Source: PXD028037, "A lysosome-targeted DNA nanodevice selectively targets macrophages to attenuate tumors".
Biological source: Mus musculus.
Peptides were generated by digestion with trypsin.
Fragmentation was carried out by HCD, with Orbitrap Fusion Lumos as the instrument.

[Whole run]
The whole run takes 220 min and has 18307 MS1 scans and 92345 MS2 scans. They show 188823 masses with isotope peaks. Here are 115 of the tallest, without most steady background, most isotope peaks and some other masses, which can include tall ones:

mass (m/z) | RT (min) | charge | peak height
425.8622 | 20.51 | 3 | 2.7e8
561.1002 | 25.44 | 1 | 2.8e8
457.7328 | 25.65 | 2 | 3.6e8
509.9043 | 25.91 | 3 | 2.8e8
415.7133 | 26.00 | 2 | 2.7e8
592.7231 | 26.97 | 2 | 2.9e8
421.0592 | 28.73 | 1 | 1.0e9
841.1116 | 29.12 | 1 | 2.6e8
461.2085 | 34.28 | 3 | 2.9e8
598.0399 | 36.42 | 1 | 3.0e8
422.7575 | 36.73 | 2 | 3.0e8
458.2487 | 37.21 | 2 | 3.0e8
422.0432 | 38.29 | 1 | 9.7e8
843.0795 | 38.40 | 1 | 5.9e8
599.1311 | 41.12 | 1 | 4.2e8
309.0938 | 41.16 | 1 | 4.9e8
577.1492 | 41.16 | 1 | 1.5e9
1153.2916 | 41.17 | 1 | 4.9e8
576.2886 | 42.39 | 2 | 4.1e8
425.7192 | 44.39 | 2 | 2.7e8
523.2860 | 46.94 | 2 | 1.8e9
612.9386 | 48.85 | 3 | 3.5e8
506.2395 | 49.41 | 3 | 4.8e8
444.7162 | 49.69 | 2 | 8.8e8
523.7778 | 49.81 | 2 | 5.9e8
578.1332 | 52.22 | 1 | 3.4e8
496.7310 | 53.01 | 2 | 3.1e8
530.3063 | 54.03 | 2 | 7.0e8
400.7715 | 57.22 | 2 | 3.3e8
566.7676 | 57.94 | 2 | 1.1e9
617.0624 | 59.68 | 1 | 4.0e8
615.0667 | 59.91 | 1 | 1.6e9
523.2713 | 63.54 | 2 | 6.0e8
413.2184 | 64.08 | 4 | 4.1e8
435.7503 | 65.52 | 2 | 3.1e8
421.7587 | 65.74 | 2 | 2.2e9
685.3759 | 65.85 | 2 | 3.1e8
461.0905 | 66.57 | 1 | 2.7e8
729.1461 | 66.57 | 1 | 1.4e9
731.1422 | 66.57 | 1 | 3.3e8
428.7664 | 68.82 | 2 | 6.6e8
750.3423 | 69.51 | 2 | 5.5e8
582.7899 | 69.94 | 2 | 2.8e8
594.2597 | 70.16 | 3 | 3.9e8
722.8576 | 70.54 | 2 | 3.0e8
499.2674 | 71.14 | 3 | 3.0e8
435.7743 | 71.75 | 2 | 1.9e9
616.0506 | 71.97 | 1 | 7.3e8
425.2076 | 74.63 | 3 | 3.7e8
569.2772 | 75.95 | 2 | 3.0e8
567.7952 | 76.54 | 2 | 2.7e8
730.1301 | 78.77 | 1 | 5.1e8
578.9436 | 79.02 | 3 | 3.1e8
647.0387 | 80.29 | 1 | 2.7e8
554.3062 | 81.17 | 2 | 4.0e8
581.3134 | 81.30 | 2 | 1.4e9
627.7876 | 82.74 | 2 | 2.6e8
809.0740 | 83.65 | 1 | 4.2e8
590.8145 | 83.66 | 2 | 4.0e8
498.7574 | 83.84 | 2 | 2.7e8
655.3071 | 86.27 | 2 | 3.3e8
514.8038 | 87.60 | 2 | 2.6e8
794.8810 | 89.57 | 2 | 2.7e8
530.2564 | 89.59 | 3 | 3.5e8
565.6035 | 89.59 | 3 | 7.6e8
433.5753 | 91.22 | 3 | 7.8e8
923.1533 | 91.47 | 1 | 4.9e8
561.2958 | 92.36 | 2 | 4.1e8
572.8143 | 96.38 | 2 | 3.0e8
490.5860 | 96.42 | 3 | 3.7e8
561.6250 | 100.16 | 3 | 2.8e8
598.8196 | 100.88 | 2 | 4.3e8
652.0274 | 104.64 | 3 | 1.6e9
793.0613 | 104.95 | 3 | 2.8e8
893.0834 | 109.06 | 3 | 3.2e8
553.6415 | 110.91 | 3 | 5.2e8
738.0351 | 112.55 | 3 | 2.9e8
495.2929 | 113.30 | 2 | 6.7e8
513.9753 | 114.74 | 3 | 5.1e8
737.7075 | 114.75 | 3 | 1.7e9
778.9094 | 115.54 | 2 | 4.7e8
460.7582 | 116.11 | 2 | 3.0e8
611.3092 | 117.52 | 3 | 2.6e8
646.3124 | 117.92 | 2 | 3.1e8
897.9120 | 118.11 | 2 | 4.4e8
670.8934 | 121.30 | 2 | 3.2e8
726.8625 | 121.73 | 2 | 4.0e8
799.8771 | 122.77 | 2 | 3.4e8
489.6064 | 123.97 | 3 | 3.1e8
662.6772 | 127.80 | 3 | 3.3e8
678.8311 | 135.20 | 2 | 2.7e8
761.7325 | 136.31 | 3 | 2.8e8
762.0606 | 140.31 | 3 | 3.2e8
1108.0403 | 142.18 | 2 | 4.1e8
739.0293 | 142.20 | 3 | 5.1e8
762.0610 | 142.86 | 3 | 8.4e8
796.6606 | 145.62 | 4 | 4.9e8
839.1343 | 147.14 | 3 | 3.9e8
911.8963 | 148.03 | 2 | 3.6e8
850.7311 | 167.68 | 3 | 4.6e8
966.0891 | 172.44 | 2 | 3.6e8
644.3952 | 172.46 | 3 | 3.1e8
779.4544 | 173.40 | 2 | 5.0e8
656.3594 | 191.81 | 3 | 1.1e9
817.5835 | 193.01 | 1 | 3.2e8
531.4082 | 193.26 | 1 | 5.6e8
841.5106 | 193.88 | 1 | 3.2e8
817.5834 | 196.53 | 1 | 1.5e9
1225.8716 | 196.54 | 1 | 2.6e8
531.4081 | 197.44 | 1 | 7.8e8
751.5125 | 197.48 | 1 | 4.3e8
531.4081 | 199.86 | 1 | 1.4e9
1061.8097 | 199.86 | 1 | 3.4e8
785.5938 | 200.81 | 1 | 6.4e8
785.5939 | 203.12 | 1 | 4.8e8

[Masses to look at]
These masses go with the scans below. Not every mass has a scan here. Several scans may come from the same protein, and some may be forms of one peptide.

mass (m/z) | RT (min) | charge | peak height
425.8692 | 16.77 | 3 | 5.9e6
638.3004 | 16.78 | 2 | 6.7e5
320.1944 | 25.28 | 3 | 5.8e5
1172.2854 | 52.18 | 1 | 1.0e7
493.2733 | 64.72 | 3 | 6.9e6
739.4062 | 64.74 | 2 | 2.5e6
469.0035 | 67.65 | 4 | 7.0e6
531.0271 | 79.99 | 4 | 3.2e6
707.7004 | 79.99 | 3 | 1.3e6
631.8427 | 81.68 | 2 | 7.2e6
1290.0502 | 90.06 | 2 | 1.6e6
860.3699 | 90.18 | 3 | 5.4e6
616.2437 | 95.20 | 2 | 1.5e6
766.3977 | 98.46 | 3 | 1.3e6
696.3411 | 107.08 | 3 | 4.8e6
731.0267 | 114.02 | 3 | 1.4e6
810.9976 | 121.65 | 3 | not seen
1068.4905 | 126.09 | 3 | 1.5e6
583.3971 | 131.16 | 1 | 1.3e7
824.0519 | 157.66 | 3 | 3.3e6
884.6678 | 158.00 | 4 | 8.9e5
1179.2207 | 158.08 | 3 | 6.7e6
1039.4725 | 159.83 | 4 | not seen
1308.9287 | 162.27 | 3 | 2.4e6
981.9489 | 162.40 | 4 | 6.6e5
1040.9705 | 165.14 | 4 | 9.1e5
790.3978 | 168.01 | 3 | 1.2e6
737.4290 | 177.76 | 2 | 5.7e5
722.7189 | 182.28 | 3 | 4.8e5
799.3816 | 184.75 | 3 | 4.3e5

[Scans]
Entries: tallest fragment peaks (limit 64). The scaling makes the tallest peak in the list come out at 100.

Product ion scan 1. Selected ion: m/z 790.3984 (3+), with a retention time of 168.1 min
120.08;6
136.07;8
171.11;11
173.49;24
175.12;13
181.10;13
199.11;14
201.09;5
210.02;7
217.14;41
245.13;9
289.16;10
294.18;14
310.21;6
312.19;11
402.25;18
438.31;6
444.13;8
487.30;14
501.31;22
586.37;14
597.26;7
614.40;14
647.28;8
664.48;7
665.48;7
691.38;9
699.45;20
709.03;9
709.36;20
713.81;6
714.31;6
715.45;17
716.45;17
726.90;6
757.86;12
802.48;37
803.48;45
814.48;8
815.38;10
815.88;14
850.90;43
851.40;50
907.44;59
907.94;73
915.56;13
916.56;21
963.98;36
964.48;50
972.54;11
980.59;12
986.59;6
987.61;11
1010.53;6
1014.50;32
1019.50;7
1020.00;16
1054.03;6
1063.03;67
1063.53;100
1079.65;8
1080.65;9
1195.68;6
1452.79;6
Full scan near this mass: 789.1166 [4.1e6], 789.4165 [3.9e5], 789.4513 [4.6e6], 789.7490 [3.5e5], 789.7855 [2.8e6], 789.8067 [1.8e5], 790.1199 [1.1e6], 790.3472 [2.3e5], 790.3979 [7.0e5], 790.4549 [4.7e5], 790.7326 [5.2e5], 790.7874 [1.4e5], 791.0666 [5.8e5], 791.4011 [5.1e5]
Fragment assignments: 175.12 y1 +R, 487.30 y4 +AQL, 586.37 y5 +V, 699.45 y6 +L, 814.48 y7 +D, 972.54 y9 +SA, 757.86 y14^2, 815.38 y15^2 +D, 850.90 y16^2 +A, 907.44 y17^2 +I, 963.98 y18^2 +I, 1014.50 y19^2 +T, 1063.03 y20^2 +P, 709.03 y20^3, 245.13 b2 +ML, 1054.03 y20-H2O^2, 217.14 a2, 294.18 internal LPT-H2O, 312.19 internal LPT, 136.07 imm. Y, 709.36 y20^3 isotope, 815.88 y15^2 isotope, 851.40 y16^2 isotope, 907.94 y17^2 isotope, 964.48 y18^2 isotope, 1063.53 y20^2 isotope
Potential peptides: {"MLPTIIADNAGYDSADLVAQLR plus a sodium ion in place of a proton (+21.982 Da), site not determined": "probable"}

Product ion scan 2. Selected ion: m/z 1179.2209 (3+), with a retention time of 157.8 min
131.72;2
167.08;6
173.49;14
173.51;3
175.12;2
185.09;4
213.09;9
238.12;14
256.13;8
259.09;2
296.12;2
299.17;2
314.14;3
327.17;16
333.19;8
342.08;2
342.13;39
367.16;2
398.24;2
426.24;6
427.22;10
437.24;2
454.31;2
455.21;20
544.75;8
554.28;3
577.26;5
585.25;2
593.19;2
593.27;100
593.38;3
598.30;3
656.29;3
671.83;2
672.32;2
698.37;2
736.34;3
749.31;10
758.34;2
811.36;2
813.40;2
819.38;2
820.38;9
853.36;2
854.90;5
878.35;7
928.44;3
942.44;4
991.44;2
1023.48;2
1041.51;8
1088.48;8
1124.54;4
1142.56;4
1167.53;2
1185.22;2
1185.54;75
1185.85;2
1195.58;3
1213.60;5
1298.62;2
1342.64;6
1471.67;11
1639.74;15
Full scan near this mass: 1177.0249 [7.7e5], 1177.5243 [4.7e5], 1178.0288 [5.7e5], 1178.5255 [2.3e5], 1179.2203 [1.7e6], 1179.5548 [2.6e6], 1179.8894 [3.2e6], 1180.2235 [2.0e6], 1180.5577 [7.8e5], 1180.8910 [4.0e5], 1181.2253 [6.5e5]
Fragment assignments: 175.12 y1 +R, 333.19 y3 +AS, 577.26 y5 +ED, 749.31 y7 +GD, 878.35 y8 +E, 991.44 y9 +L, 1088.48 y10 +P, 544.75 y10^2, 1185.54 y11 +P, 593.27 y11^2, 1298.62 y12 +I, 1639.74 y15 +PDE, 820.38 y15^2, 454.31 b5, 698.37 b7 +DE, 813.40 b8 +D, 942.44 b9 +E, 1041.51 b10 +V, 1142.56 b11 +T, 1213.60 b12 +A, 1342.64 b13 +E, 1471.67 b14 +E, 1167.53 y11-H2O, 811.36 y15-H2O^2, 1124.54 b11-H2O, 1195.58 b12-H2O, 167.08 internal PS-H2O, 185.09 internal PS, 213.09 internal PD, 238.12 internal PSA-H2O, 256.13 internal PSA, 259.09 internal EE, 296.12 internal EPS-H2O, 314.14 internal EPS, 327.17 internal PSAA, 342.13 internal PDE, 426.24 internal PSAAV, 437.24 internal EIPP, 455.21 internal PDEI
Potential peptides: {"LGLGIDEDEVTAEEPSAAVPDEIPPLEGDEDASR": "confident"}

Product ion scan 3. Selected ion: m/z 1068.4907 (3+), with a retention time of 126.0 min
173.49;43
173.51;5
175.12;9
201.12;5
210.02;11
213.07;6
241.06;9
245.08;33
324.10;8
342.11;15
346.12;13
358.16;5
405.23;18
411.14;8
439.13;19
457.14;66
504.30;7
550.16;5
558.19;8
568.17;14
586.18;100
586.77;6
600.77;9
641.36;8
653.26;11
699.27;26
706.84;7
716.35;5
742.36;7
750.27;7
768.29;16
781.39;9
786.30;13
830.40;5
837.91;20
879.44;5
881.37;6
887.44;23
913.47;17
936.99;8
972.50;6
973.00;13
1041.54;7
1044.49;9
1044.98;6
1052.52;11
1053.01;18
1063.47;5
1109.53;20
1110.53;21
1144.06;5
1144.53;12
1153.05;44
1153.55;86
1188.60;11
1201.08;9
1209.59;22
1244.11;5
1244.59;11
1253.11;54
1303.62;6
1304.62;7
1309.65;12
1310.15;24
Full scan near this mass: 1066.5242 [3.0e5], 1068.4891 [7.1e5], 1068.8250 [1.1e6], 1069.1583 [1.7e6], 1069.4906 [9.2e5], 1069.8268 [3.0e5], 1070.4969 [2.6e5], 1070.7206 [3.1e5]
Fragment assignments: 175.12 y1 +R, 405.23 y3 +MV, 504.30 y4 +V, 641.36 y5 +H, 913.47 y8 +SGQ, 1041.54 y9 +Q, 1188.60 y10 +F, 1303.62 y11 +D, 716.35 y12^2 +K, 837.91 y14^2 +NE, 887.44 y15^2 +V, 936.99 y16^2 +V, 972.50 y17^2 +A, 1052.52 y18^2 +C[Carbamidomethyl], 1109.53 y19^2 +N, 1153.05 y20^2 +S, 1209.59 y21^2 +L, 1253.11 y22^2 +S, 1309.65 y23^2 +L, 241.06 b2 +C[Pyro-carbamidomethyl]P, 342.11 b3 +T, 457.14 b4 +D, 586.18 b5 +E, 699.27 b6 +L, 786.30 b7 +S, 1144.53 y20-NH3^2, 1201.08 y21-NH3^2, 1244.11 y22-H2O^2, 1244.59 y22-NH3^2, 324.10 b3-H2O, 439.13 b4-H2O, 568.17 b5-H2O, 768.29 b7-H2O, 881.37 b8-H2O, 213.07 a2, 558.19 a5, 201.12 internal LS, 245.08 internal DE, 346.12 internal TDE, 358.16 internal DEL, 973.00 y17^2 isotope, 1053.01 y18^2 isotope, 1153.55 y20^2 isotope, 1304.62 y11 isotope, 1310.15 y23^2 isotope
Potential peptides: {"C[Pyro-carbamidomethyl]PTDELSLSNC[Carbamidomethyl]AVVNEKDFQSGQHVMVR": "likely"}

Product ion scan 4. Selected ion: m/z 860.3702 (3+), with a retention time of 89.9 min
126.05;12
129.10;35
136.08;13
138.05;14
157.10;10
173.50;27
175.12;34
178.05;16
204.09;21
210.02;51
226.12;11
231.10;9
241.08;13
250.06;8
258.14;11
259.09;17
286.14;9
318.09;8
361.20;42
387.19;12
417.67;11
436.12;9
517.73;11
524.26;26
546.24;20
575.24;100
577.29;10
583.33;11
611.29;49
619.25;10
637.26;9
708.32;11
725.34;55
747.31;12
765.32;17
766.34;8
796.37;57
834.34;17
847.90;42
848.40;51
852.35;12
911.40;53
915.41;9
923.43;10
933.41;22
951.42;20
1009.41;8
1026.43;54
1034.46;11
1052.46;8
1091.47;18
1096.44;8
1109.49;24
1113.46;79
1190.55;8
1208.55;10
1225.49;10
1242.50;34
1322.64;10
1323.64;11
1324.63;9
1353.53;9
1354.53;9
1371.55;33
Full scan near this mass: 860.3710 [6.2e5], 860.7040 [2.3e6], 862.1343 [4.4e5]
Fragment assignments: 175.12 y1 +R, 361.20 y2 +W, 524.26 y3 +Y, 611.29 y4 +S, 725.34 y5 +N, 796.37 y6 +A, 911.40 y7 +D, 1026.43 y8 +D, 1113.46 y9 +S, 1242.50 y10 +E, 1371.55 y11 +E, 637.26 b7, 765.32 b8 +Q, 852.35 b9 +S, 951.42 b10 +V, 1052.46 b11 +T, 1109.49 b12 +G, 1208.55 b13 +V, 708.32 y5-NH3, 1009.41 y8-NH3, 1096.44 y9-NH3, 1353.53 y11-H2O, 1354.53 y11-NH3, 619.25 b7-H2O, 747.31 b8-H2O, 834.34 b9-H2O, 933.41 b10-H2O, 1034.46 b11-H2O, 1091.47 b12-H2O, 1190.55 b13-H2O, 129.10 internal GV-CO, 157.10 internal GV, 231.10 internal EE-CO, 241.08 internal EE-H2O, 258.14 internal VTG, 259.09 internal EE, 286.14 internal GVE, 318.09 internal SDD, 387.19 internal TGVE, 136.08 imm. Y
Potential peptides: {"YGSGSGQQSVTGVEESDDANSYWR": "confident"}

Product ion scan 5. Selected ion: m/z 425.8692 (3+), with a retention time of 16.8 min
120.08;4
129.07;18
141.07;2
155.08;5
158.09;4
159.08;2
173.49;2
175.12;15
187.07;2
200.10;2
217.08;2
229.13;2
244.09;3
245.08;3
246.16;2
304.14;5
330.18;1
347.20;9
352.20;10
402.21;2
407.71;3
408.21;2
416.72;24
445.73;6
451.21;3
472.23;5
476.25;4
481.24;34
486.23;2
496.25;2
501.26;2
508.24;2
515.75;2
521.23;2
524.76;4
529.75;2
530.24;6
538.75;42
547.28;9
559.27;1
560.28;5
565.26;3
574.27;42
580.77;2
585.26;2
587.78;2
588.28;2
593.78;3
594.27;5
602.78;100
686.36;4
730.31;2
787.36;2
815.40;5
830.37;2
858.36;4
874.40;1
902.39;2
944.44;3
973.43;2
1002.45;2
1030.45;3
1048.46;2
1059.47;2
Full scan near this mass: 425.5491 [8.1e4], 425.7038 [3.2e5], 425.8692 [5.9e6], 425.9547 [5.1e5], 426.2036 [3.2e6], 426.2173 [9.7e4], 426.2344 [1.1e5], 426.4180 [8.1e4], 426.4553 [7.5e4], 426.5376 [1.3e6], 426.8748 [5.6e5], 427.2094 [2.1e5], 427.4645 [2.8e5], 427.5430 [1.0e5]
Fragment assignments: 175.12 y1 +R, 246.16 y2 +A, 347.20 y3 +T, 476.25 y4 +E, 547.28 y5 +A, 352.20 y6^2 +R, 416.72 y7^2 +E, 481.24 y8^2 +E, 538.75 y9^2 +D, 574.27 y10^2 +A, 602.78 y11^2 +G, 129.07 b2 +AG, 200.10 b3 +A, 1030.45 b10, 158.09 y1-NH3, 229.13 y2-NH3, 330.18 y3-NH3, 686.36 y6-NH3, 815.40 y7-NH3, 407.71 y7-H2O^2, 408.21 y7-NH3^2, 944.44 y8-NH3, 472.23 y8-H2O^2, 1059.47 y9-NH3, 529.75 y9-H2O^2, 530.24 y9-NH3^2, 565.26 y10-H2O^2, 593.78 y11-H2O^2, 594.27 y11-NH3^2, 1002.45 a10, 159.08 internal AD-CO, 187.07 internal AD, 217.08 internal DE-CO, 244.09 internal GAD, 245.08 internal DE, 486.23 internal EERA
Potential peptides: {"AGADEERAETAR": "confident"}

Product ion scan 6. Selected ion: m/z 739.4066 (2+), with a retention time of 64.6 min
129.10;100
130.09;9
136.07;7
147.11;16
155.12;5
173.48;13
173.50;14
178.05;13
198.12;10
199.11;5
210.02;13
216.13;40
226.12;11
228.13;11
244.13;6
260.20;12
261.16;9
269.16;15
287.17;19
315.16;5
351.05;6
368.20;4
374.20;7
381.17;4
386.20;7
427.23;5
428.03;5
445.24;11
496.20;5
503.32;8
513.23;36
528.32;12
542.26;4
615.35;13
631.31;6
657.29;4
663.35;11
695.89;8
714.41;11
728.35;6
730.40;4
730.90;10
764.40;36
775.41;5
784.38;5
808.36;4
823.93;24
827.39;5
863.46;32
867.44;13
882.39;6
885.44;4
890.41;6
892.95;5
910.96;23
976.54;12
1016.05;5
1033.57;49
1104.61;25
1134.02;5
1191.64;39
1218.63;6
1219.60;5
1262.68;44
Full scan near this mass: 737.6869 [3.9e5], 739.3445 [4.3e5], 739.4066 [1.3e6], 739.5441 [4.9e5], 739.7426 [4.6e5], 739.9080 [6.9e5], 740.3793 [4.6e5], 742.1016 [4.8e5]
Fragment assignments: 147.11 y1 +K, 260.20 y2 +L, 503.32 y5 +GSV, 663.35 y6 +C[Carbamidomethyl], 764.40 y7 +T, 863.46 y8 +V, 976.54 y9 +L, 1033.57 y10 +G, 1104.61 y11 +A, 1191.64 y12 +S, 1262.68 y13 +A, 695.89 y14^2 +K, 216.13 b2 +SK, 287.17 b3 +A, 374.20 b4 +S, 445.24 b5 +A, 615.35 b7 +GL, 714.41 b8 +V, 129.10 y1-H2O, 130.09 y1-NH3, 198.12 b2-H2O, 199.11 b2-NH3, 269.16 b3-H2O, 427.23 b5-H2O, 730.40 prec-H2O^2, 226.12 internal GSV-H2O, 244.13 internal GSV
Potential peptides: {"SKASAGLVTC[Carbamidomethyl]GSVLK": "confident"}

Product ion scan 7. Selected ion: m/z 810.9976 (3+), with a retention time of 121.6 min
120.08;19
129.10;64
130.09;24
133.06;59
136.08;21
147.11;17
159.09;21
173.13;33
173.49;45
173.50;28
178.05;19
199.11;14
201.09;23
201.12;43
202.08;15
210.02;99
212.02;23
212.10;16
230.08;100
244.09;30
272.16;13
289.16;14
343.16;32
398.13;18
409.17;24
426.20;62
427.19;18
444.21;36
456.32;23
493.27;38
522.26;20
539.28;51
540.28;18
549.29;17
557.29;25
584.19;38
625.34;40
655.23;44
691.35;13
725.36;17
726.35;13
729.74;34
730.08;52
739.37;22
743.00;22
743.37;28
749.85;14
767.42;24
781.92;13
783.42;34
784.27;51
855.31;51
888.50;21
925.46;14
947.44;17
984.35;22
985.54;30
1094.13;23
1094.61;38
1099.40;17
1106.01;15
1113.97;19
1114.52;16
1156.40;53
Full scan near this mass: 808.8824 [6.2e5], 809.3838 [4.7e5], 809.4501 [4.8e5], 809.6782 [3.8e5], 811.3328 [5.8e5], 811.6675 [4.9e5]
Fragment assignments: 133.06 y1 +N, 398.13 y4 +GGE[Cation:Na], 584.19 y6 +GE, 655.23 y7 +A, 784.27 y8 +E, 855.31 y9 +A, 984.35 y10 +E, 1099.40 y11 +D, 1156.40 y12 +G, 230.08 b2 +DN, 343.16 b3 +L, 444.21 b4 +T, 557.29 b5 +L, 743.37 b6 +W, 426.20 b4-H2O, 427.19 b4-NH3, 539.28 b5-H2O, 725.36 b6-H2O, 726.35 b6-NH3, 202.08 a2, 201.09 internal EA, 244.09 internal GEG, 159.09 imm. W
Potential peptides: {"DNLTLWTSDTQGDEAEAGEGGEN with a sodium ion in place of a proton (+21.982 Da); the site is not settled": "probable"}

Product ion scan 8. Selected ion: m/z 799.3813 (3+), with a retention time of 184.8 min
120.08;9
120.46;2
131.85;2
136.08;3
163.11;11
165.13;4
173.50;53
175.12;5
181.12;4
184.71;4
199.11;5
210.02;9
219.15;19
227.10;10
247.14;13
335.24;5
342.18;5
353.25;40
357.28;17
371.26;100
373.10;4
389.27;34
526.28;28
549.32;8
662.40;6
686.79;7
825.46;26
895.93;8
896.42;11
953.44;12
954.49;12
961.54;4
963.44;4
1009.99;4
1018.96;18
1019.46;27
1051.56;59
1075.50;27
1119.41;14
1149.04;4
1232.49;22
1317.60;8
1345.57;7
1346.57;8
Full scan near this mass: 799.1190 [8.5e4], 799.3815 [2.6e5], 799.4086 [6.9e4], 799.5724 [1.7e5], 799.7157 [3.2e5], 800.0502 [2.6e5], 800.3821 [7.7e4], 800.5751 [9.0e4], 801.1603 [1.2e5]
Fragment assignments: 175.12 y1 +R, 549.32 y4 +NFI, 662.40 y5 +L, 825.46 y6 +Y, 1051.56 y8 +PE, 526.28 y8^2, 895.93 y14^2, 953.44 y15^2 +D, 1018.96 y16^2 +M, 1075.50 y17^2 +I, 1149.04 y18^2 +F, 247.14 b2 +VF, 1119.41 b9, 1232.49 b10 +L, 1345.57 b11 +I, 219.15 a2, 199.11 internal PE-CO, 227.10 internal PE, 120.08 imm. F, 136.08 imm. Y, 896.42 y14^2 isotope, 1019.46 y16^2 isotope, 1346.57 b11 isotope
Potential peptides: {"VFIMDSC[Carbamidomethyl]DELIPEYLNFIR and a sodium ion in place of a proton (+21.982 Da), position not fixed by the fragments": "probable"}

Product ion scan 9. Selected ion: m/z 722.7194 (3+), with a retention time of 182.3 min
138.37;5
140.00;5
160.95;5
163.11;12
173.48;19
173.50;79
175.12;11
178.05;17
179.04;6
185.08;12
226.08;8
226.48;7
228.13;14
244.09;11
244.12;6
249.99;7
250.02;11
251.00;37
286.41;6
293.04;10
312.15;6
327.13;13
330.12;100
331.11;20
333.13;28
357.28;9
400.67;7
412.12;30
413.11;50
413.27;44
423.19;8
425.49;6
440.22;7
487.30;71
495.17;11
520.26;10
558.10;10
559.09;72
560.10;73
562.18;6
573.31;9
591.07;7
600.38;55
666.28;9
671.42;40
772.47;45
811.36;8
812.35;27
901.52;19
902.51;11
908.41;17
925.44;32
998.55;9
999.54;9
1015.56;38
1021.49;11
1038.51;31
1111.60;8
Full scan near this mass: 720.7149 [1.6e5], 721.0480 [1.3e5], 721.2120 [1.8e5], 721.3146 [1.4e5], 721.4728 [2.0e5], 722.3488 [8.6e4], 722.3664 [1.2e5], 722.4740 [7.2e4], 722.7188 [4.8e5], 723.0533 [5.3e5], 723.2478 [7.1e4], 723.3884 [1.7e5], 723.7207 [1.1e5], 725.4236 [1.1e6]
Fragment assignments: 175.12 y1 +R, 487.30 y5, 600.38 y6 +L, 671.42 y7 +A, 772.47 y8 +T, 901.52 y9 +E, 1015.56 y10 +N, 327.13 b3 +NPD, 812.35 b7, 925.44 b8 +L, 1038.51 b9 +L, 1111.60 y11-NH3, 666.28 b6-NH3, 908.41 b8-NH3, 1021.49 b9-NH3, 440.22 internal PDNL
Potential peptides: {"NPDNLEELLLNETALGALAR": "confident"}

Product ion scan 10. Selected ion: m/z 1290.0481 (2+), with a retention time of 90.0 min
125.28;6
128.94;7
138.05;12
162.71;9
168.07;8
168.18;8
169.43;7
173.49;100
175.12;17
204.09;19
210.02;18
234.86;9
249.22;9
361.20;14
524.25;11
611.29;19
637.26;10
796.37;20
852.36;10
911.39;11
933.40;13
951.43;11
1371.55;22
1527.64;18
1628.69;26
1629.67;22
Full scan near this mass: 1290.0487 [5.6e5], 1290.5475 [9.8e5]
Same neutral mass as scan 4, in a different charge state and at about the same time. The peaks in common include that scan's b10, y1, y2, y3, y4, y6, y7 and y11.
Fragment assignments: 175.12 y1 +R, 361.20 y2 +W, 524.25 y3 +Y, 611.29 y4 +S, 796.37 y6 +AN, 911.39 y7 +D, 1371.55 y11, 1527.64 y13 +GV, 1628.69 y14 +T, 637.26 b7, 852.36 b9 +QS, 951.43 b10 +V, 933.40 b10-H2O
Potential peptides: {"YGSGSGQQSVTGVEESDDANSYWR": "probable"}

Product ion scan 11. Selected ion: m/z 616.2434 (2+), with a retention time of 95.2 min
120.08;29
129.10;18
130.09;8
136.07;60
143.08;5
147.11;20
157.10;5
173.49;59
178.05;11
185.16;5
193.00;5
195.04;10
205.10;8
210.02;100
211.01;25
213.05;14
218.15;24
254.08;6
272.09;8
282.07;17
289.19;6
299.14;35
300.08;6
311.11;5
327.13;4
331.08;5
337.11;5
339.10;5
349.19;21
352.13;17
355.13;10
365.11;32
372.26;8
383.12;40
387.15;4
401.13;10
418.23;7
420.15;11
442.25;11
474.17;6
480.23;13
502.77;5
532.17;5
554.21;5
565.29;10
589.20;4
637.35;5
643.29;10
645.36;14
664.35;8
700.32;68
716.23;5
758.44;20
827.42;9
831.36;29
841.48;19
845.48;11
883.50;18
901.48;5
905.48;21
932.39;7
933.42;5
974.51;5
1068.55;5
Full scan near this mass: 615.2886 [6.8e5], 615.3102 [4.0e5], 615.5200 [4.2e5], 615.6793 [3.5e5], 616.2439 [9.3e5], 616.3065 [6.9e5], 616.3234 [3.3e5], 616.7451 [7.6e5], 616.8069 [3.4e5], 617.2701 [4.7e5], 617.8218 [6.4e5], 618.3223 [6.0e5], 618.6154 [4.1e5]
Fragment assignments: 147.11 y1 +K, 218.15 y2 +A, 349.19 y3 +M, 480.23 y4 +M, 643.29 y5 +Y, 700.32 y6 +G, 831.36 y7 +M, 213.05 b2 +DN[Ammonia-loss], 300.08 b3 +S, 401.13 b4 +T, 532.17 b5 +M, 589.20 b6 +G, 129.10 y1-H2O, 130.09 y1-NH3, 195.04 b2-H2O, 282.07 b3-H2O, 383.12 b4-H2O, 272.09 a3, 352.13 internal MGY, 136.07 imm. Y
Potential peptides: {"DN[Ammonia-loss]STMGYMMAK": "likely"}

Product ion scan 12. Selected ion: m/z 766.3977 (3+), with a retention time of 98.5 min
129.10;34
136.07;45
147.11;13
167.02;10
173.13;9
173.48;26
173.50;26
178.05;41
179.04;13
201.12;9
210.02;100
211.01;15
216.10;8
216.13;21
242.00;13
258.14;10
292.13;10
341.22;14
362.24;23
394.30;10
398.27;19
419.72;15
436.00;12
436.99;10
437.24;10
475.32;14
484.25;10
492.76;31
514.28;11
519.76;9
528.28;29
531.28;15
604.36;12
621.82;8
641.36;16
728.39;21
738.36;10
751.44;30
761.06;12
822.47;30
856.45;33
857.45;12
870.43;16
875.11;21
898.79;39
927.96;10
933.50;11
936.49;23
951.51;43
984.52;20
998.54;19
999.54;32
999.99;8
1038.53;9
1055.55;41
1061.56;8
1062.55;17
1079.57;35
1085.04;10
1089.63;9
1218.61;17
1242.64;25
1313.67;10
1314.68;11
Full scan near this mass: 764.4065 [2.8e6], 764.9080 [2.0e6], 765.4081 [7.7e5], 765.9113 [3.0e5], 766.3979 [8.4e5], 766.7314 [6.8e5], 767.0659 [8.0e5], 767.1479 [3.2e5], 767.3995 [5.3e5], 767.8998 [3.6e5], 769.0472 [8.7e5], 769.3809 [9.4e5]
Fragment assignments: 147.11 y1 +K, 362.24 y3 +SK, 475.32 y4 +I, 604.36 y5 +E, 751.44 y6 +F, 822.47 y7 +A, 951.51 y8 +E, 1079.57 y9 +Q, 1242.64 y10 +Y, 621.82 y10^2, 1313.67 y11 +A, 999.99 y17^2, 1085.04 y19^2 +GI, 398.27 b4, 641.36 b6 +DQ, 728.39 b7 +S, 856.45 b8 +Q, 984.52 b9 +Q, 492.76 b9^2, 1055.55 b10 +A, 528.28 b10^2, 1218.61 b11 +Y, 738.36 b13^2 +QE, 129.10 y1-H2O, 933.50 y8-H2O, 1061.56 y9-H2O, 1062.55 y9-NH3, 531.28 y9-H2O^2, 419.72 b8-H2O^2, 484.25 b9-NH3^2, 1038.53 b10-NH3, 519.76 b10-NH3^2, 173.13 internal IS-CO, 201.12 internal IS, 216.10 internal QS, 216.13 internal SK, 292.13 internal YQ, 136.07 imm. Y, 1314.68 y11 isotope
Potential peptides: {"KGIVDQSQQAYQEAFEISKK": "confident"}

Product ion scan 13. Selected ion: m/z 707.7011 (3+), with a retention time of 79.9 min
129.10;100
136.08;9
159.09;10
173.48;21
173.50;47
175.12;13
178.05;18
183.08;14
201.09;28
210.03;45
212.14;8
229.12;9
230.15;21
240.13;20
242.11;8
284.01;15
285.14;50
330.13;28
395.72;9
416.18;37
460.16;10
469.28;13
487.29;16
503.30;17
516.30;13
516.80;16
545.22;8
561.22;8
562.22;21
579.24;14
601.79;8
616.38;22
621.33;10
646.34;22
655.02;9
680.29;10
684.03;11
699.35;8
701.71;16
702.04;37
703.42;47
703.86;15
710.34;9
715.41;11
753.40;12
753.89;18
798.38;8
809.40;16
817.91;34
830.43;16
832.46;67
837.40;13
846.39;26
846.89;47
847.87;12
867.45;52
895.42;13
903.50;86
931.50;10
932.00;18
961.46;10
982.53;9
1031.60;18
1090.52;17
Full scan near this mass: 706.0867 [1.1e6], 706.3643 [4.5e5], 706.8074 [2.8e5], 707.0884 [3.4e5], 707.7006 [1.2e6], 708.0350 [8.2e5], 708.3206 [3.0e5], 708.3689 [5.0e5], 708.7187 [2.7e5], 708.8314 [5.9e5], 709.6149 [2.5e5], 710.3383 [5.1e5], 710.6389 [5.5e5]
Fragment assignments: 175.12 y1 +R, 503.30 y4 +QVT, 616.38 y5 +L, 703.42 y6 +S, 832.46 y7 +E, 903.50 y8 +A, 1031.60 y9 +K, 516.30 y9^2, 646.34 y11^2 +ME, 703.86 y12^2 +D, 753.40 y13^2 +V, 817.91 y14^2 +E, 867.45 y15^2 +V, 931.50 y16^2 +K, 621.33 y16^3, 655.02 y17^3 +T, 684.03 y18^3 +S, 487.29 b5, 715.41 b7 +EV, 830.43 b8 +D, 961.46 b9 +M, 1090.52 b10 +E, 809.40 y14-NH3^2, 242.11 b3-H2O, 469.28 b5-H2O, 701.71 prec-H2O^3, 702.04 prec-NH3^3, 516.80 y9^2 isotope, 753.89 y13^2 isotope, 932.00 y16^2 isotope
Potential peptides: {"ASTKVEVDMEKAESLQVTR": "confident"}

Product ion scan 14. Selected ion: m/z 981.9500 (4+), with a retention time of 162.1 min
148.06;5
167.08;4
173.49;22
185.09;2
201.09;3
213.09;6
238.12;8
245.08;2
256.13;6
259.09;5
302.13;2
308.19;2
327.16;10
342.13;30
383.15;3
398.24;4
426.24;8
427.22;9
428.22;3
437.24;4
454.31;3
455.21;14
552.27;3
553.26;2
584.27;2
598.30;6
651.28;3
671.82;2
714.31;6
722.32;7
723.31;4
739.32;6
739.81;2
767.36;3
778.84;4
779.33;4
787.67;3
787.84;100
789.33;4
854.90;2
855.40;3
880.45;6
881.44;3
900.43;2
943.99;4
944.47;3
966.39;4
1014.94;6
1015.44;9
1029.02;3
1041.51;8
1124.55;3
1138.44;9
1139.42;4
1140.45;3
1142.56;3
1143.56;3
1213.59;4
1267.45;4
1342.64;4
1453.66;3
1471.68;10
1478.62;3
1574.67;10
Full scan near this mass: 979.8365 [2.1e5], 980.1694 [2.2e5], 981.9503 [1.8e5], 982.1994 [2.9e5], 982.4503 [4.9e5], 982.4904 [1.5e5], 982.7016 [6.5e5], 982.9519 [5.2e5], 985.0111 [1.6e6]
Against scan 2, this peptide measures about 389.13 Da heavier. Recurring here: scan 2's b5, b10, b11, b12, b13 and b14. Shifted by that mass, divided by the ion's charge: that scan's y3 to 722.32 (y6 here), y5 to 966.39 (y8 here), y7 to 1138.44 (y10 here), y10^2 to 739.32 (y13^2 here), y11 to 1574.67 (y14 here).
Fragment assignments: 148.06 y1 +E, 651.28 y5, 722.32 y6 +A, 966.39 y8 +ED, 1138.44 y10 +GD, 739.32 y13^2 +PLE, 1574.67 y14 +P, 787.84 y14^2, 1014.94 y18^2, 454.31 b5, 1041.51 b10, 1142.56 b11 +T, 1213.59 b12 +A, 1342.64 b13 +E, 1471.68 b14 +E, 259.09 y2-H2O, 778.84 y14-H2O^2, 779.33 y14-NH3^2, 1124.55 b11-H2O, 1453.66 b14-H2O, 167.08 internal PS-H2O, 185.09 internal PS, 201.09 internal AE, 213.09 internal PD, 238.12 internal PSA-H2O, 245.08 internal DE, 256.13 internal PSA, 302.13 internal TAE, 327.16 internal PSAA, 342.13 internal PDE, 426.24 internal PSAAV, 437.24 internal EIPP, 455.21 internal PDEI, 552.27 internal PDEIP, 1015.44 y18^2 isotope, 1143.56 b11 isotope
Potential peptides: {"LGLGIDEDEVTAEEPSAAVPDEIPPLEGDEDASRMEE": "probable"}

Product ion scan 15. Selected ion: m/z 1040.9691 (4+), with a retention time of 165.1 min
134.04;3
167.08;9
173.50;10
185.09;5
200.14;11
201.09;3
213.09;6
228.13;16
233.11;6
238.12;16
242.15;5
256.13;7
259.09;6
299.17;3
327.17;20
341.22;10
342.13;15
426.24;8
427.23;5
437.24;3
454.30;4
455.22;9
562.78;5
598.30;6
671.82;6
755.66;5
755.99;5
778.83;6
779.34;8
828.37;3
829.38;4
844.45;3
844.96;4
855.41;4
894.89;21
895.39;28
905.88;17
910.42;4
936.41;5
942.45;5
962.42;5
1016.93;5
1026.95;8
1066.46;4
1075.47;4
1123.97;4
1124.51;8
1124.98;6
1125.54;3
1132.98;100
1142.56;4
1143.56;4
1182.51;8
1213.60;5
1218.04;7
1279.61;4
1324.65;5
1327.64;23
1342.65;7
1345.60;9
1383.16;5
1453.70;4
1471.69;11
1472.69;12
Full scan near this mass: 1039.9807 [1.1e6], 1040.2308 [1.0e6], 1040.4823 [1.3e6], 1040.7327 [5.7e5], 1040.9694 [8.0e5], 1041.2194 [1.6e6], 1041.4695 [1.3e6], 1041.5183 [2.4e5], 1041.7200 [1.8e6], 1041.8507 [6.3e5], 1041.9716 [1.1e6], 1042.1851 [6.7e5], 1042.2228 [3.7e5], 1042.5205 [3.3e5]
Fragment assignments: 134.04 y1 +D, 233.11 y2 +V, 936.41 y8, 905.88 y16^2, 962.42 y17^2 +I, 1026.95 y18^2 +E, 1132.98 y20^2 +PD, 1182.51 y21^2 +V, 1218.04 y22^2 +A, 1345.60 y25^2 +PSA, 341.22 b4, 454.30 b5 +I, 942.45 b9, 1142.56 b11 +VT, 1213.60 b12 +A, 1342.65 b13 +E, 1471.69 b14 +E, 1123.97 y20-H2O^2, 1324.65 b13-H2O, 1453.70 b14-H2O, 228.13 internal GLG, 238.12 internal PSA-H2O, 242.15 internal AAV, 256.13 internal PSA, 327.17 internal PSAA, 342.13 internal PDE, 426.24 internal PSAAV, 437.24 internal EIPP, 455.22 internal PDEI, 1143.56 b11 isotope, 1472.69 b14 isotope
Potential peptides: {"LGLGIDEDEVTAEEPSAAVPDEIPPLEGDEDASRMEEVD plus a sodium ion in place of a proton (+21.982 Da), site not determined": "possible"}

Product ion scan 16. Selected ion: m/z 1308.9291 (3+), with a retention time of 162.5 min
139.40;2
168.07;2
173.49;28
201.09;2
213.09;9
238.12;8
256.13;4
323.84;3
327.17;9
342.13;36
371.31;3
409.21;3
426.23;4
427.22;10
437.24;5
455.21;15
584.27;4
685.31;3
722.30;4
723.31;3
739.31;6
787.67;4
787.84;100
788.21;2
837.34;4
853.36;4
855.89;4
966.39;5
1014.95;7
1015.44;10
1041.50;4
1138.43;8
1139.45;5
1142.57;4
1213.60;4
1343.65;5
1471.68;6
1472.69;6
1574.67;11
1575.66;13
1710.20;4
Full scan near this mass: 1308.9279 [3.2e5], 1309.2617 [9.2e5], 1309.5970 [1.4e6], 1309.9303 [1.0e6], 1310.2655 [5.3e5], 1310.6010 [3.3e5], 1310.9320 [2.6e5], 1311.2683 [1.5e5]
Same neutral mass as scan 14, at another charge and at about the same time. Recurring here: scan 14's b12, b14, y8, y10, y13^2, y14, y14^2 and y18^2.
Fragment assignments: 837.34 y7, 966.39 y8 +E, 1138.43 y10 +GD, 739.31 y13^2 +PLE, 1574.67 y14 +P, 787.84 y14^2, 1014.95 y18^2, 1041.50 b10, 1142.57 b11 +T, 1213.60 b12 +A, 1471.68 b14 +EE, 201.09 internal AE, 213.09 internal PD, 238.12 internal PSA-H2O, 256.13 internal PSA, 327.17 internal PSAA, 342.13 internal PDE, 426.23 internal PSAAV, 437.24 internal EIPP, 455.21 internal PDEI, 1472.69 b14 isotope, 1575.66 y14 isotope
Potential peptides: {"LGLGIDEDEVTAEEPSAAVPDEIPPLEGDEDASRMEE": "probable"}

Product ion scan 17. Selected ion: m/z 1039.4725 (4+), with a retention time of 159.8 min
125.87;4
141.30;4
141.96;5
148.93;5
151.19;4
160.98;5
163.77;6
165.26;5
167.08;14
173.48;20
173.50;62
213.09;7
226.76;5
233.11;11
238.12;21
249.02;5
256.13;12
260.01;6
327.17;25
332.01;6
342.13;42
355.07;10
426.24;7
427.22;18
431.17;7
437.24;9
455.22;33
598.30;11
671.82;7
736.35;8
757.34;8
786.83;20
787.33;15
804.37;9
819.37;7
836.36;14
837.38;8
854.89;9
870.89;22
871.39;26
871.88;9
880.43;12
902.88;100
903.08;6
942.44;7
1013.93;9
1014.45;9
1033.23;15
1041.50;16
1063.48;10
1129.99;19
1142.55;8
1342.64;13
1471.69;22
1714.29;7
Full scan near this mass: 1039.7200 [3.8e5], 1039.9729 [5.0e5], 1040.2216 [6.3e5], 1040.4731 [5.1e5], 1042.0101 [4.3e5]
Against scan 14, the neutral mass is about 230.09 Da heavier. The peaks in common include scan 14's b10, b11, b13 and b14. Moved by the same mass, divided by the ion's charge: scan 14's y14^2 to 902.88 (y16^2 here), y18^2 to 1129.99 (y20^2 here).
Fragment assignments: 233.11 y2 +VD, 902.88 y16^2, 1129.99 y20^2, 942.44 b9, 1041.50 b10 +V, 1142.55 b11 +T, 1342.64 b13 +AE, 1471.69 b14 +E, 870.89 y16-CH4SO^2, 238.12 internal PSA-H2O, 256.13 internal PSA, 327.17 internal PSAA, 342.13 internal PDE, 426.24 internal PSAAV, 437.24 internal EIPP, 455.22 internal PDEI, 871.39 y16-CH4SO^2 isotope
Potential peptides: {"LGLGIDEDEVTAEEPSAAVPDEIPPLEGDEDASRM[Oxidation]EEVD": "possible"}

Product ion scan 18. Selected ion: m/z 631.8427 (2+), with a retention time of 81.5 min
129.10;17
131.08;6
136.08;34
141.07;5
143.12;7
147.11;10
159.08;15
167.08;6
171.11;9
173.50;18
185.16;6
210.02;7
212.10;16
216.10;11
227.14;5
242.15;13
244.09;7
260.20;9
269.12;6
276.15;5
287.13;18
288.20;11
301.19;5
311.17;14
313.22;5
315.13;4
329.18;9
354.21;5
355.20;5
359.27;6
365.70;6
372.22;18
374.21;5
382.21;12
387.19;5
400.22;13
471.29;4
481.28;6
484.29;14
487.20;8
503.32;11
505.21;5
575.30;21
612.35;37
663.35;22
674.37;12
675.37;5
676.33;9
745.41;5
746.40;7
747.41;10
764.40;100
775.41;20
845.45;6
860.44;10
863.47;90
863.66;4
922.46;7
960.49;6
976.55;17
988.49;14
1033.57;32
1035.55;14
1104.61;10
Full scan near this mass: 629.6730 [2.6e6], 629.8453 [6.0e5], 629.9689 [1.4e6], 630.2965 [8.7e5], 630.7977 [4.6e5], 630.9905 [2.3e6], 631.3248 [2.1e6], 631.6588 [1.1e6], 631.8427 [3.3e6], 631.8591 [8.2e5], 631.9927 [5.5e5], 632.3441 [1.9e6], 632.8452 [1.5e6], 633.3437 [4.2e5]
Relative to scan 6, this peptide measures about 215.13 Da lighter. Recurring here: scan 6's y2, y5, y6, y7, y8, y9, y10 and y11. Shifted by that mass: scan 6's b4 to 159.08 (b2 here), b7 to 400.22 (b5 here).
Fragment assignments: 147.11 y1 +K, 260.20 y2 +L, 359.27 y3 +V, 503.32 y5 +GS, 663.35 y6 +C[Carbamidomethyl], 764.40 y7 +T, 863.47 y8 +V, 976.55 y9 +L, 1033.57 y10 +G, 1104.61 y11 +A, 159.08 b2 +AS, 287.13 b4 +AG, 400.22 b5 +L, 129.10 y1-H2O, 845.45 y8-H2O, 141.07 b2-H2O, 212.10 b3-H2O, 269.12 b4-H2O, 382.21 b5-H2O, 481.28 b6-H2O, 131.08 a2, 372.22 a5, 143.12 internal GL-CO, 171.11 internal GL, 216.10 internal SAG, 242.15 internal AGL, 329.18 internal SAGL
Potential peptides: {"ASAGLVTC[Carbamidomethyl]GSVLK": "confident"}
Looks chimeric with: VRIDQYQGADAVGLEEK, charge 3, m/z 630.99; its peaks: 276.15 y2, 484.29 b4, 575.30 y5, 612.35 b5, 674.37 y6, 745.41 y7, 775.41 b6, 860.44 y8, 960.49 b8, 988.49 y10

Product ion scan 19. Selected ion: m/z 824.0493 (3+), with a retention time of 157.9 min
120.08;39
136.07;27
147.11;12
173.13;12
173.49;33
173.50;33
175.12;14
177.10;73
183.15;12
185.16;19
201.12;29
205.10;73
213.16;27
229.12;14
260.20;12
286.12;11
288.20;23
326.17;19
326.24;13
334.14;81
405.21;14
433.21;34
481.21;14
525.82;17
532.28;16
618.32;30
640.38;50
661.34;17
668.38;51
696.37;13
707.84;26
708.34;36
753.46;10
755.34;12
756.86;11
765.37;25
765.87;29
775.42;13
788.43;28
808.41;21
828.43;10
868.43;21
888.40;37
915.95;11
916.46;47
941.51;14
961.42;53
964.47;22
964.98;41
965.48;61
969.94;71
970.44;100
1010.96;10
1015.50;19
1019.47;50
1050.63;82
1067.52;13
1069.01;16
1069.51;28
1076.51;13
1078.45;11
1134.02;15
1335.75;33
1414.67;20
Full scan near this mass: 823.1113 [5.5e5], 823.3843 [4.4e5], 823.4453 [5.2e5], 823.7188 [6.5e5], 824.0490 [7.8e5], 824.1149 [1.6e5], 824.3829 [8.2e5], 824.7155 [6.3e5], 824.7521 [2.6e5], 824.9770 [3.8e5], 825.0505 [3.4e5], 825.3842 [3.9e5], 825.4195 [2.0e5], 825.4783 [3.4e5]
Fragment assignments: 147.11 y1 +K, 260.20 y2 +L, 775.42 y6, 1067.52 y8 +EY, 1414.67 y11 +PID[Cation:Na], 707.84 y11^2, 888.40 y14^2 +MTE, 969.94 y15^2 +Y, 1019.47 y16^2 +V, 1069.01 y17^2 +V, 205.10 b2 +GF, 334.14 b3 +E, 433.21 b4 +V, 532.28 b5 +V, 961.42 y15-NH3^2, 1010.96 y16-NH3^2, 177.10 a2, 405.21 a4, 120.08 imm. F, 136.07 imm. Y, 708.34 y11^2 isotope, 970.44 y15^2 isotope, 1069.51 y17^2 isotope
Potential peptides: {"GFEVVYMTEPIDEYC[Carbamidomethyl]VQQLK plus a sodium ion in place of a proton (+21.982 Da), site not determined": "probable"}

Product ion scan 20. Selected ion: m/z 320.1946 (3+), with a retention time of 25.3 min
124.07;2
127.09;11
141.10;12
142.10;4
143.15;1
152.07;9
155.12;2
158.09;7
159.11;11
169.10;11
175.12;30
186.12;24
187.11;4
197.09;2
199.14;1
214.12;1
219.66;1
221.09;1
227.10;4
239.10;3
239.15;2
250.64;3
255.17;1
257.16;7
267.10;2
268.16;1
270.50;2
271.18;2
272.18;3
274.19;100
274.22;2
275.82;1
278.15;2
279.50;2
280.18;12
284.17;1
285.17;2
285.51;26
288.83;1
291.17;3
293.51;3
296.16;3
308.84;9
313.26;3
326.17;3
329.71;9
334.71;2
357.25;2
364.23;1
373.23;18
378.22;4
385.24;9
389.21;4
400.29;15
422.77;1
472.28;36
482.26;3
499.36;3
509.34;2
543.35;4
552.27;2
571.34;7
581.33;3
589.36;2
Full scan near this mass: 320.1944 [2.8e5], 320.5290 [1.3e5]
Fragment assignments: 175.12 y1 +R, 274.19 y2 +V, 158.09 y1-NH3, 257.16 y2-NH3, 250.64 y5-NH3^2
Potential peptides: {"IAVGTAATVR": "unlikely"}

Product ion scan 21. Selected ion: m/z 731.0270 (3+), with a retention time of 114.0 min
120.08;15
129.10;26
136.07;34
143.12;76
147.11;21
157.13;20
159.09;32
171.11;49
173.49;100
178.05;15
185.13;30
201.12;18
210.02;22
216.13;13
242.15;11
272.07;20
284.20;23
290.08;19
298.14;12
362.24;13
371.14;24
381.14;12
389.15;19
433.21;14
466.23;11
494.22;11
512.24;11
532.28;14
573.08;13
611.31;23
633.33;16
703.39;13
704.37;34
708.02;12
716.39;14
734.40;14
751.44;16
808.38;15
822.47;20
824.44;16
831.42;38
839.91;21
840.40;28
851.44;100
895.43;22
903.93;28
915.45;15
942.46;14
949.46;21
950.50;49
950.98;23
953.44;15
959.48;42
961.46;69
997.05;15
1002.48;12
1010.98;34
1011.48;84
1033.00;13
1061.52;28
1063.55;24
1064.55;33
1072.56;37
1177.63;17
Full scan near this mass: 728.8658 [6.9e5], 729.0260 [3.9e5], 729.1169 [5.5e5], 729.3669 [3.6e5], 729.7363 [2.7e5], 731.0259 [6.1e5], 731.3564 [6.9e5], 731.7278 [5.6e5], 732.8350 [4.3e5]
Fragment assignments: 147.11 y1 +K, 362.24 y3 +SK, 751.44 y6 +FEI, 822.47 y7 +A, 839.91 y14^2, 903.93 y15^2 +Q, 961.46 y16^2 +D, 1010.98 y17^2 +V, 171.11 b2 +GI, 129.10 y1-H2O, 734.40 y6-NH3, 895.43 y15-NH3^2, 1002.48 y17-NH3^2, 143.12 a2, 120.08 imm. F, 136.07 imm. Y, 840.40 y14^2 isotope
Potential peptides: {"GIVDQSQQAYQEAFEISKK with a sodium ion in place of a proton (+21.982 Da) (unlocalised)": "possible"}

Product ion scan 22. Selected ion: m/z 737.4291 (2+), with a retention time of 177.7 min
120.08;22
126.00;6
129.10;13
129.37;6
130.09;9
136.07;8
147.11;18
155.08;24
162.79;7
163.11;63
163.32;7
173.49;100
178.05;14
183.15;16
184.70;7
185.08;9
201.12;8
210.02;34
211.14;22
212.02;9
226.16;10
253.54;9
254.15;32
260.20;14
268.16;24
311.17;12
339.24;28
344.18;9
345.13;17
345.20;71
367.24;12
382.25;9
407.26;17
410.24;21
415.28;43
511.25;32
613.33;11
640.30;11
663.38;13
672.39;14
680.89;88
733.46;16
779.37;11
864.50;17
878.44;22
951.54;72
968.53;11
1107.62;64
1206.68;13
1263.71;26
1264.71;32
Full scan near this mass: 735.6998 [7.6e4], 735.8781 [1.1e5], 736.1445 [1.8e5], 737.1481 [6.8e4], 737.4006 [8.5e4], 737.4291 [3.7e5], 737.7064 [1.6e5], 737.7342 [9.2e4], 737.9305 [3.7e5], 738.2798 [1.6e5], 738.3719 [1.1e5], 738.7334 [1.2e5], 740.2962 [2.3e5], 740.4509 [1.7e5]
Fragment assignments: 147.11 y1 +K, 260.20 y2 +L, 407.26 y3 +F, 733.46 y6 +LNV, 864.50 y7 +M, 951.54 y8 +S, 1107.62 y10 +GV, 1206.68 y11 +V, 1263.71 y12 +G, 680.89 y13^2 +P, 211.14 b2 +LP, 268.16 b3 +G, 367.24 b4 +V, 968.53 b10, 129.10 y1-H2O, 130.09 y1-NH3, 183.15 a2, 339.24 a4, 155.08 internal PG, 254.15 internal PGV, 311.17 internal PGVG, 410.24 internal PGVGV, 120.08 imm. F, 1264.71 y12 isotope
Potential peptides: {"LPGVGVSMLNVFLK": "confident"}

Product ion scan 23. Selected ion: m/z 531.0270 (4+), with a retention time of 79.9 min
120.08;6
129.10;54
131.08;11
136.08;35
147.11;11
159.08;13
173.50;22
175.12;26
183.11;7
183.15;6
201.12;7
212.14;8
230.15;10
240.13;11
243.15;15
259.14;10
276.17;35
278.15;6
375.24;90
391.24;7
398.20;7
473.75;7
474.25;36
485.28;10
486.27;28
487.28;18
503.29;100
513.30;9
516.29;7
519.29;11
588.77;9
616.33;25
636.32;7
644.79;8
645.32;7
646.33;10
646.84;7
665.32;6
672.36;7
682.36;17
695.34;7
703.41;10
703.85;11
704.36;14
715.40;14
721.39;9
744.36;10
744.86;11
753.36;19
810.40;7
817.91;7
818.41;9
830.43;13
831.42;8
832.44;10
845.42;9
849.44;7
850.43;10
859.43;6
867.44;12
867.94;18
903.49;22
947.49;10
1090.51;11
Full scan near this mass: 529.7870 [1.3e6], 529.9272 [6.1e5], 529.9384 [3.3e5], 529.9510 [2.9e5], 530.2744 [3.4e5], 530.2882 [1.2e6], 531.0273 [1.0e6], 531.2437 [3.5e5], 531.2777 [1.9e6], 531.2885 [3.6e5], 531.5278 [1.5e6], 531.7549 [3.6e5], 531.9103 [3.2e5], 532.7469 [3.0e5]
Same neutral mass as scan 13, in a different charge state and at about the same time. Recurring here: that scan's y6, y7, y8, y9^2, y11^2, y12^2, y14^2 and y15^2.
Fragment assignments: 175.12 y1 +R, 276.17 y2 +T, 375.24 y3 +V, 503.29 y4 +Q, 703.41 y6 +SL, 832.44 y7 +E, 903.49 y8 +A, 516.29 y9^2 +K, 646.33 y11^2 +ME, 703.85 y12^2 +D, 817.91 y14^2 +EV, 867.44 y15^2 +V, 159.08 b2 +AS, 487.28 b5 +TKV, 616.33 b6 +E, 715.40 b7 +V, 830.43 b8 +D, 1090.51 b10 +ME, 645.32 b12^2 +KA, 753.36 b14^2 +ES, 259.14 y2-NH3, 485.28 y4-H2O, 486.27 y4-NH3, 243.15 y4-H2O^2, 695.34 y12-NH3^2, 636.32 b12-H2O^2, 744.36 b14-H2O^2, 131.08 a2, 183.11 internal SL-H2O, 201.12 internal SL, 212.14 internal TK-H2O, 230.15 internal TK, 704.36 y12^2 isotope, 744.86 b14-H2O^2 isotope, 818.41 y14^2 isotope, 867.94 y15^2 isotope
Potential peptides: {"ASTKVEVDMEKAESLQVTR": "confident"}
Looks chimeric with: ESYYQLMK, charge 2, m/z 531.25; its peaks: 147.11 y1, 278.15 y2, 391.24 y3, 519.29 y4, 682.36 y5, 845.42 y6

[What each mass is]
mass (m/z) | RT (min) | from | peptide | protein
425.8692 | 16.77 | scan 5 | AGADEERAETAR | Cct2
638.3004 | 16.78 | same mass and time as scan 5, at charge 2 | AGADEERAETAR | Cct2
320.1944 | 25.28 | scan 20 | IAVGTAATVR (only a guess) | GRK6, if the peptide is right
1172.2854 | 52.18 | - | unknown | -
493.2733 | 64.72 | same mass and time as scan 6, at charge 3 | SKASAGLVTC[Carbamidomethyl]GSVLK | Sdf2l1
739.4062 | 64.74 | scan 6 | SKASAGLVTC[Carbamidomethyl]GSVLK | Sdf2l1
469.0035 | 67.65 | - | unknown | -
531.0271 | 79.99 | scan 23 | ASTKVEVDMEKAESLQVTR | Nsf
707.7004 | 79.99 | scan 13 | ASTKVEVDMEKAESLQVTR | Nsf
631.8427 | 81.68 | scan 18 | ASAGLVTC[Carbamidomethyl]GSVLK | Sdf2l1
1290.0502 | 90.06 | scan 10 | YGSGSGQQSVTGVEESDDANSYWR | Sdf2l1
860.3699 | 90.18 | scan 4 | YGSGSGQQSVTGVEESDDANSYWR | Sdf2l1
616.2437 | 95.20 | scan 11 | DN[Ammonia-loss]STMGYMMAK (uncertain) | Hsp90ab1, if the peptide is right
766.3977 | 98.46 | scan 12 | KGIVDQSQQAYQEAFEISKK | Ywhaz
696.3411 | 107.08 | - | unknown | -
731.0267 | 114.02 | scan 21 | GIVDQSQQAYQEAFEISKK and a sodium ion in place of a proton (+21.982 Da), position not fixed by the fragments (only a guess) | Ywhaz, if the peptide is right
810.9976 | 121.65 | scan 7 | DNLTLWTSDTQGDEAEAGEGGEN with a sodium ion in place of a proton (+21.982 Da); the site is not settled | Ywhaz
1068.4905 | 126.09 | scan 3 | C[Pyro-carbamidomethyl]PTDELSLSNC[Carbamidomethyl]AVVNEKDFQSGQHVMVR (uncertain) | Nsf, if the peptide is right
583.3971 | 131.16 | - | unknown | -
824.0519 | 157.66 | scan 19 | GFEVVYMTEPIDEYC[Carbamidomethyl]VQQLK with a sodium ion in place of a proton (+21.982 Da); the site is not settled | Hsp90ab1
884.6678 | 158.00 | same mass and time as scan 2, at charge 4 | LGLGIDEDEVTAEEPSAAVPDEIPPLEGDEDASR | Hsp90ab1
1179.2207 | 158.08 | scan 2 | LGLGIDEDEVTAEEPSAAVPDEIPPLEGDEDASR | Hsp90ab1
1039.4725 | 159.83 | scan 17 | LGLGIDEDEVTAEEPSAAVPDEIPPLEGDEDASRM[Oxidation]EEVD (uncertain) | Hsp90ab1, if the peptide is right
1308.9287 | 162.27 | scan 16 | LGLGIDEDEVTAEEPSAAVPDEIPPLEGDEDASRMEE | Hsp90ab1
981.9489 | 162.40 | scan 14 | LGLGIDEDEVTAEEPSAAVPDEIPPLEGDEDASRMEE | Hsp90ab1
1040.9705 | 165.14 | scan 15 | LGLGIDEDEVTAEEPSAAVPDEIPPLEGDEDASRMEEVD with a sodium ion in place of a proton (+21.982 Da); the site is not settled (only a guess) | Hsp90ab1, if the peptide is right
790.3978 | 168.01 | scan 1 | MLPTIIADNAGYDSADLVAQLR + a sodium ion in place of a proton (+21.982 Da) (site open) | Cct2
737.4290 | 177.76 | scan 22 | LPGVGVSMLNVFLK | Cox6a1
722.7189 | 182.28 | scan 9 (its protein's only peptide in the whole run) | NPDNLEELLLNETALGALAR | Kifap3 (rests on one peptide)
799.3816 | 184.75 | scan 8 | VFIMDSC[Carbamidomethyl]DELIPEYLNFIR with a sodium ion in place of a proton (+21.982 Da); the site is not settled | Hsp90ab1

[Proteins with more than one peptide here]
- Scans 1 and 5: 2 peptides of T-complex protein 1 subunit beta (Cct2, P80314). These scans cover residues 14-25 and 445-466 of its 535 residues.
- Scans 2, 8, 14, 16 and 19: 4 peptides of Heat shock protein HSP 90-beta (Hsp90ab1, P11499). These scans cover residues 360-378, 507-526 and 686-722 of its 724 residues. Scans 11, 15 and 17 may belong here too.
- Scans 4, 6, 10 and 18: 3 peptides of Stromal cell-derived factor 2-like protein 1 (Sdf2l1, Q9ESP1). These scans cover residues 29-43 and 60-83 of its 221 residues.
- Scans 7 and 12: 2 peptides of 14-3-3 protein zeta/delta (Ywhaz, P63101). These scans cover residues 139-158 and 223-245 of its 245 residues. Scan 21 may belong here too.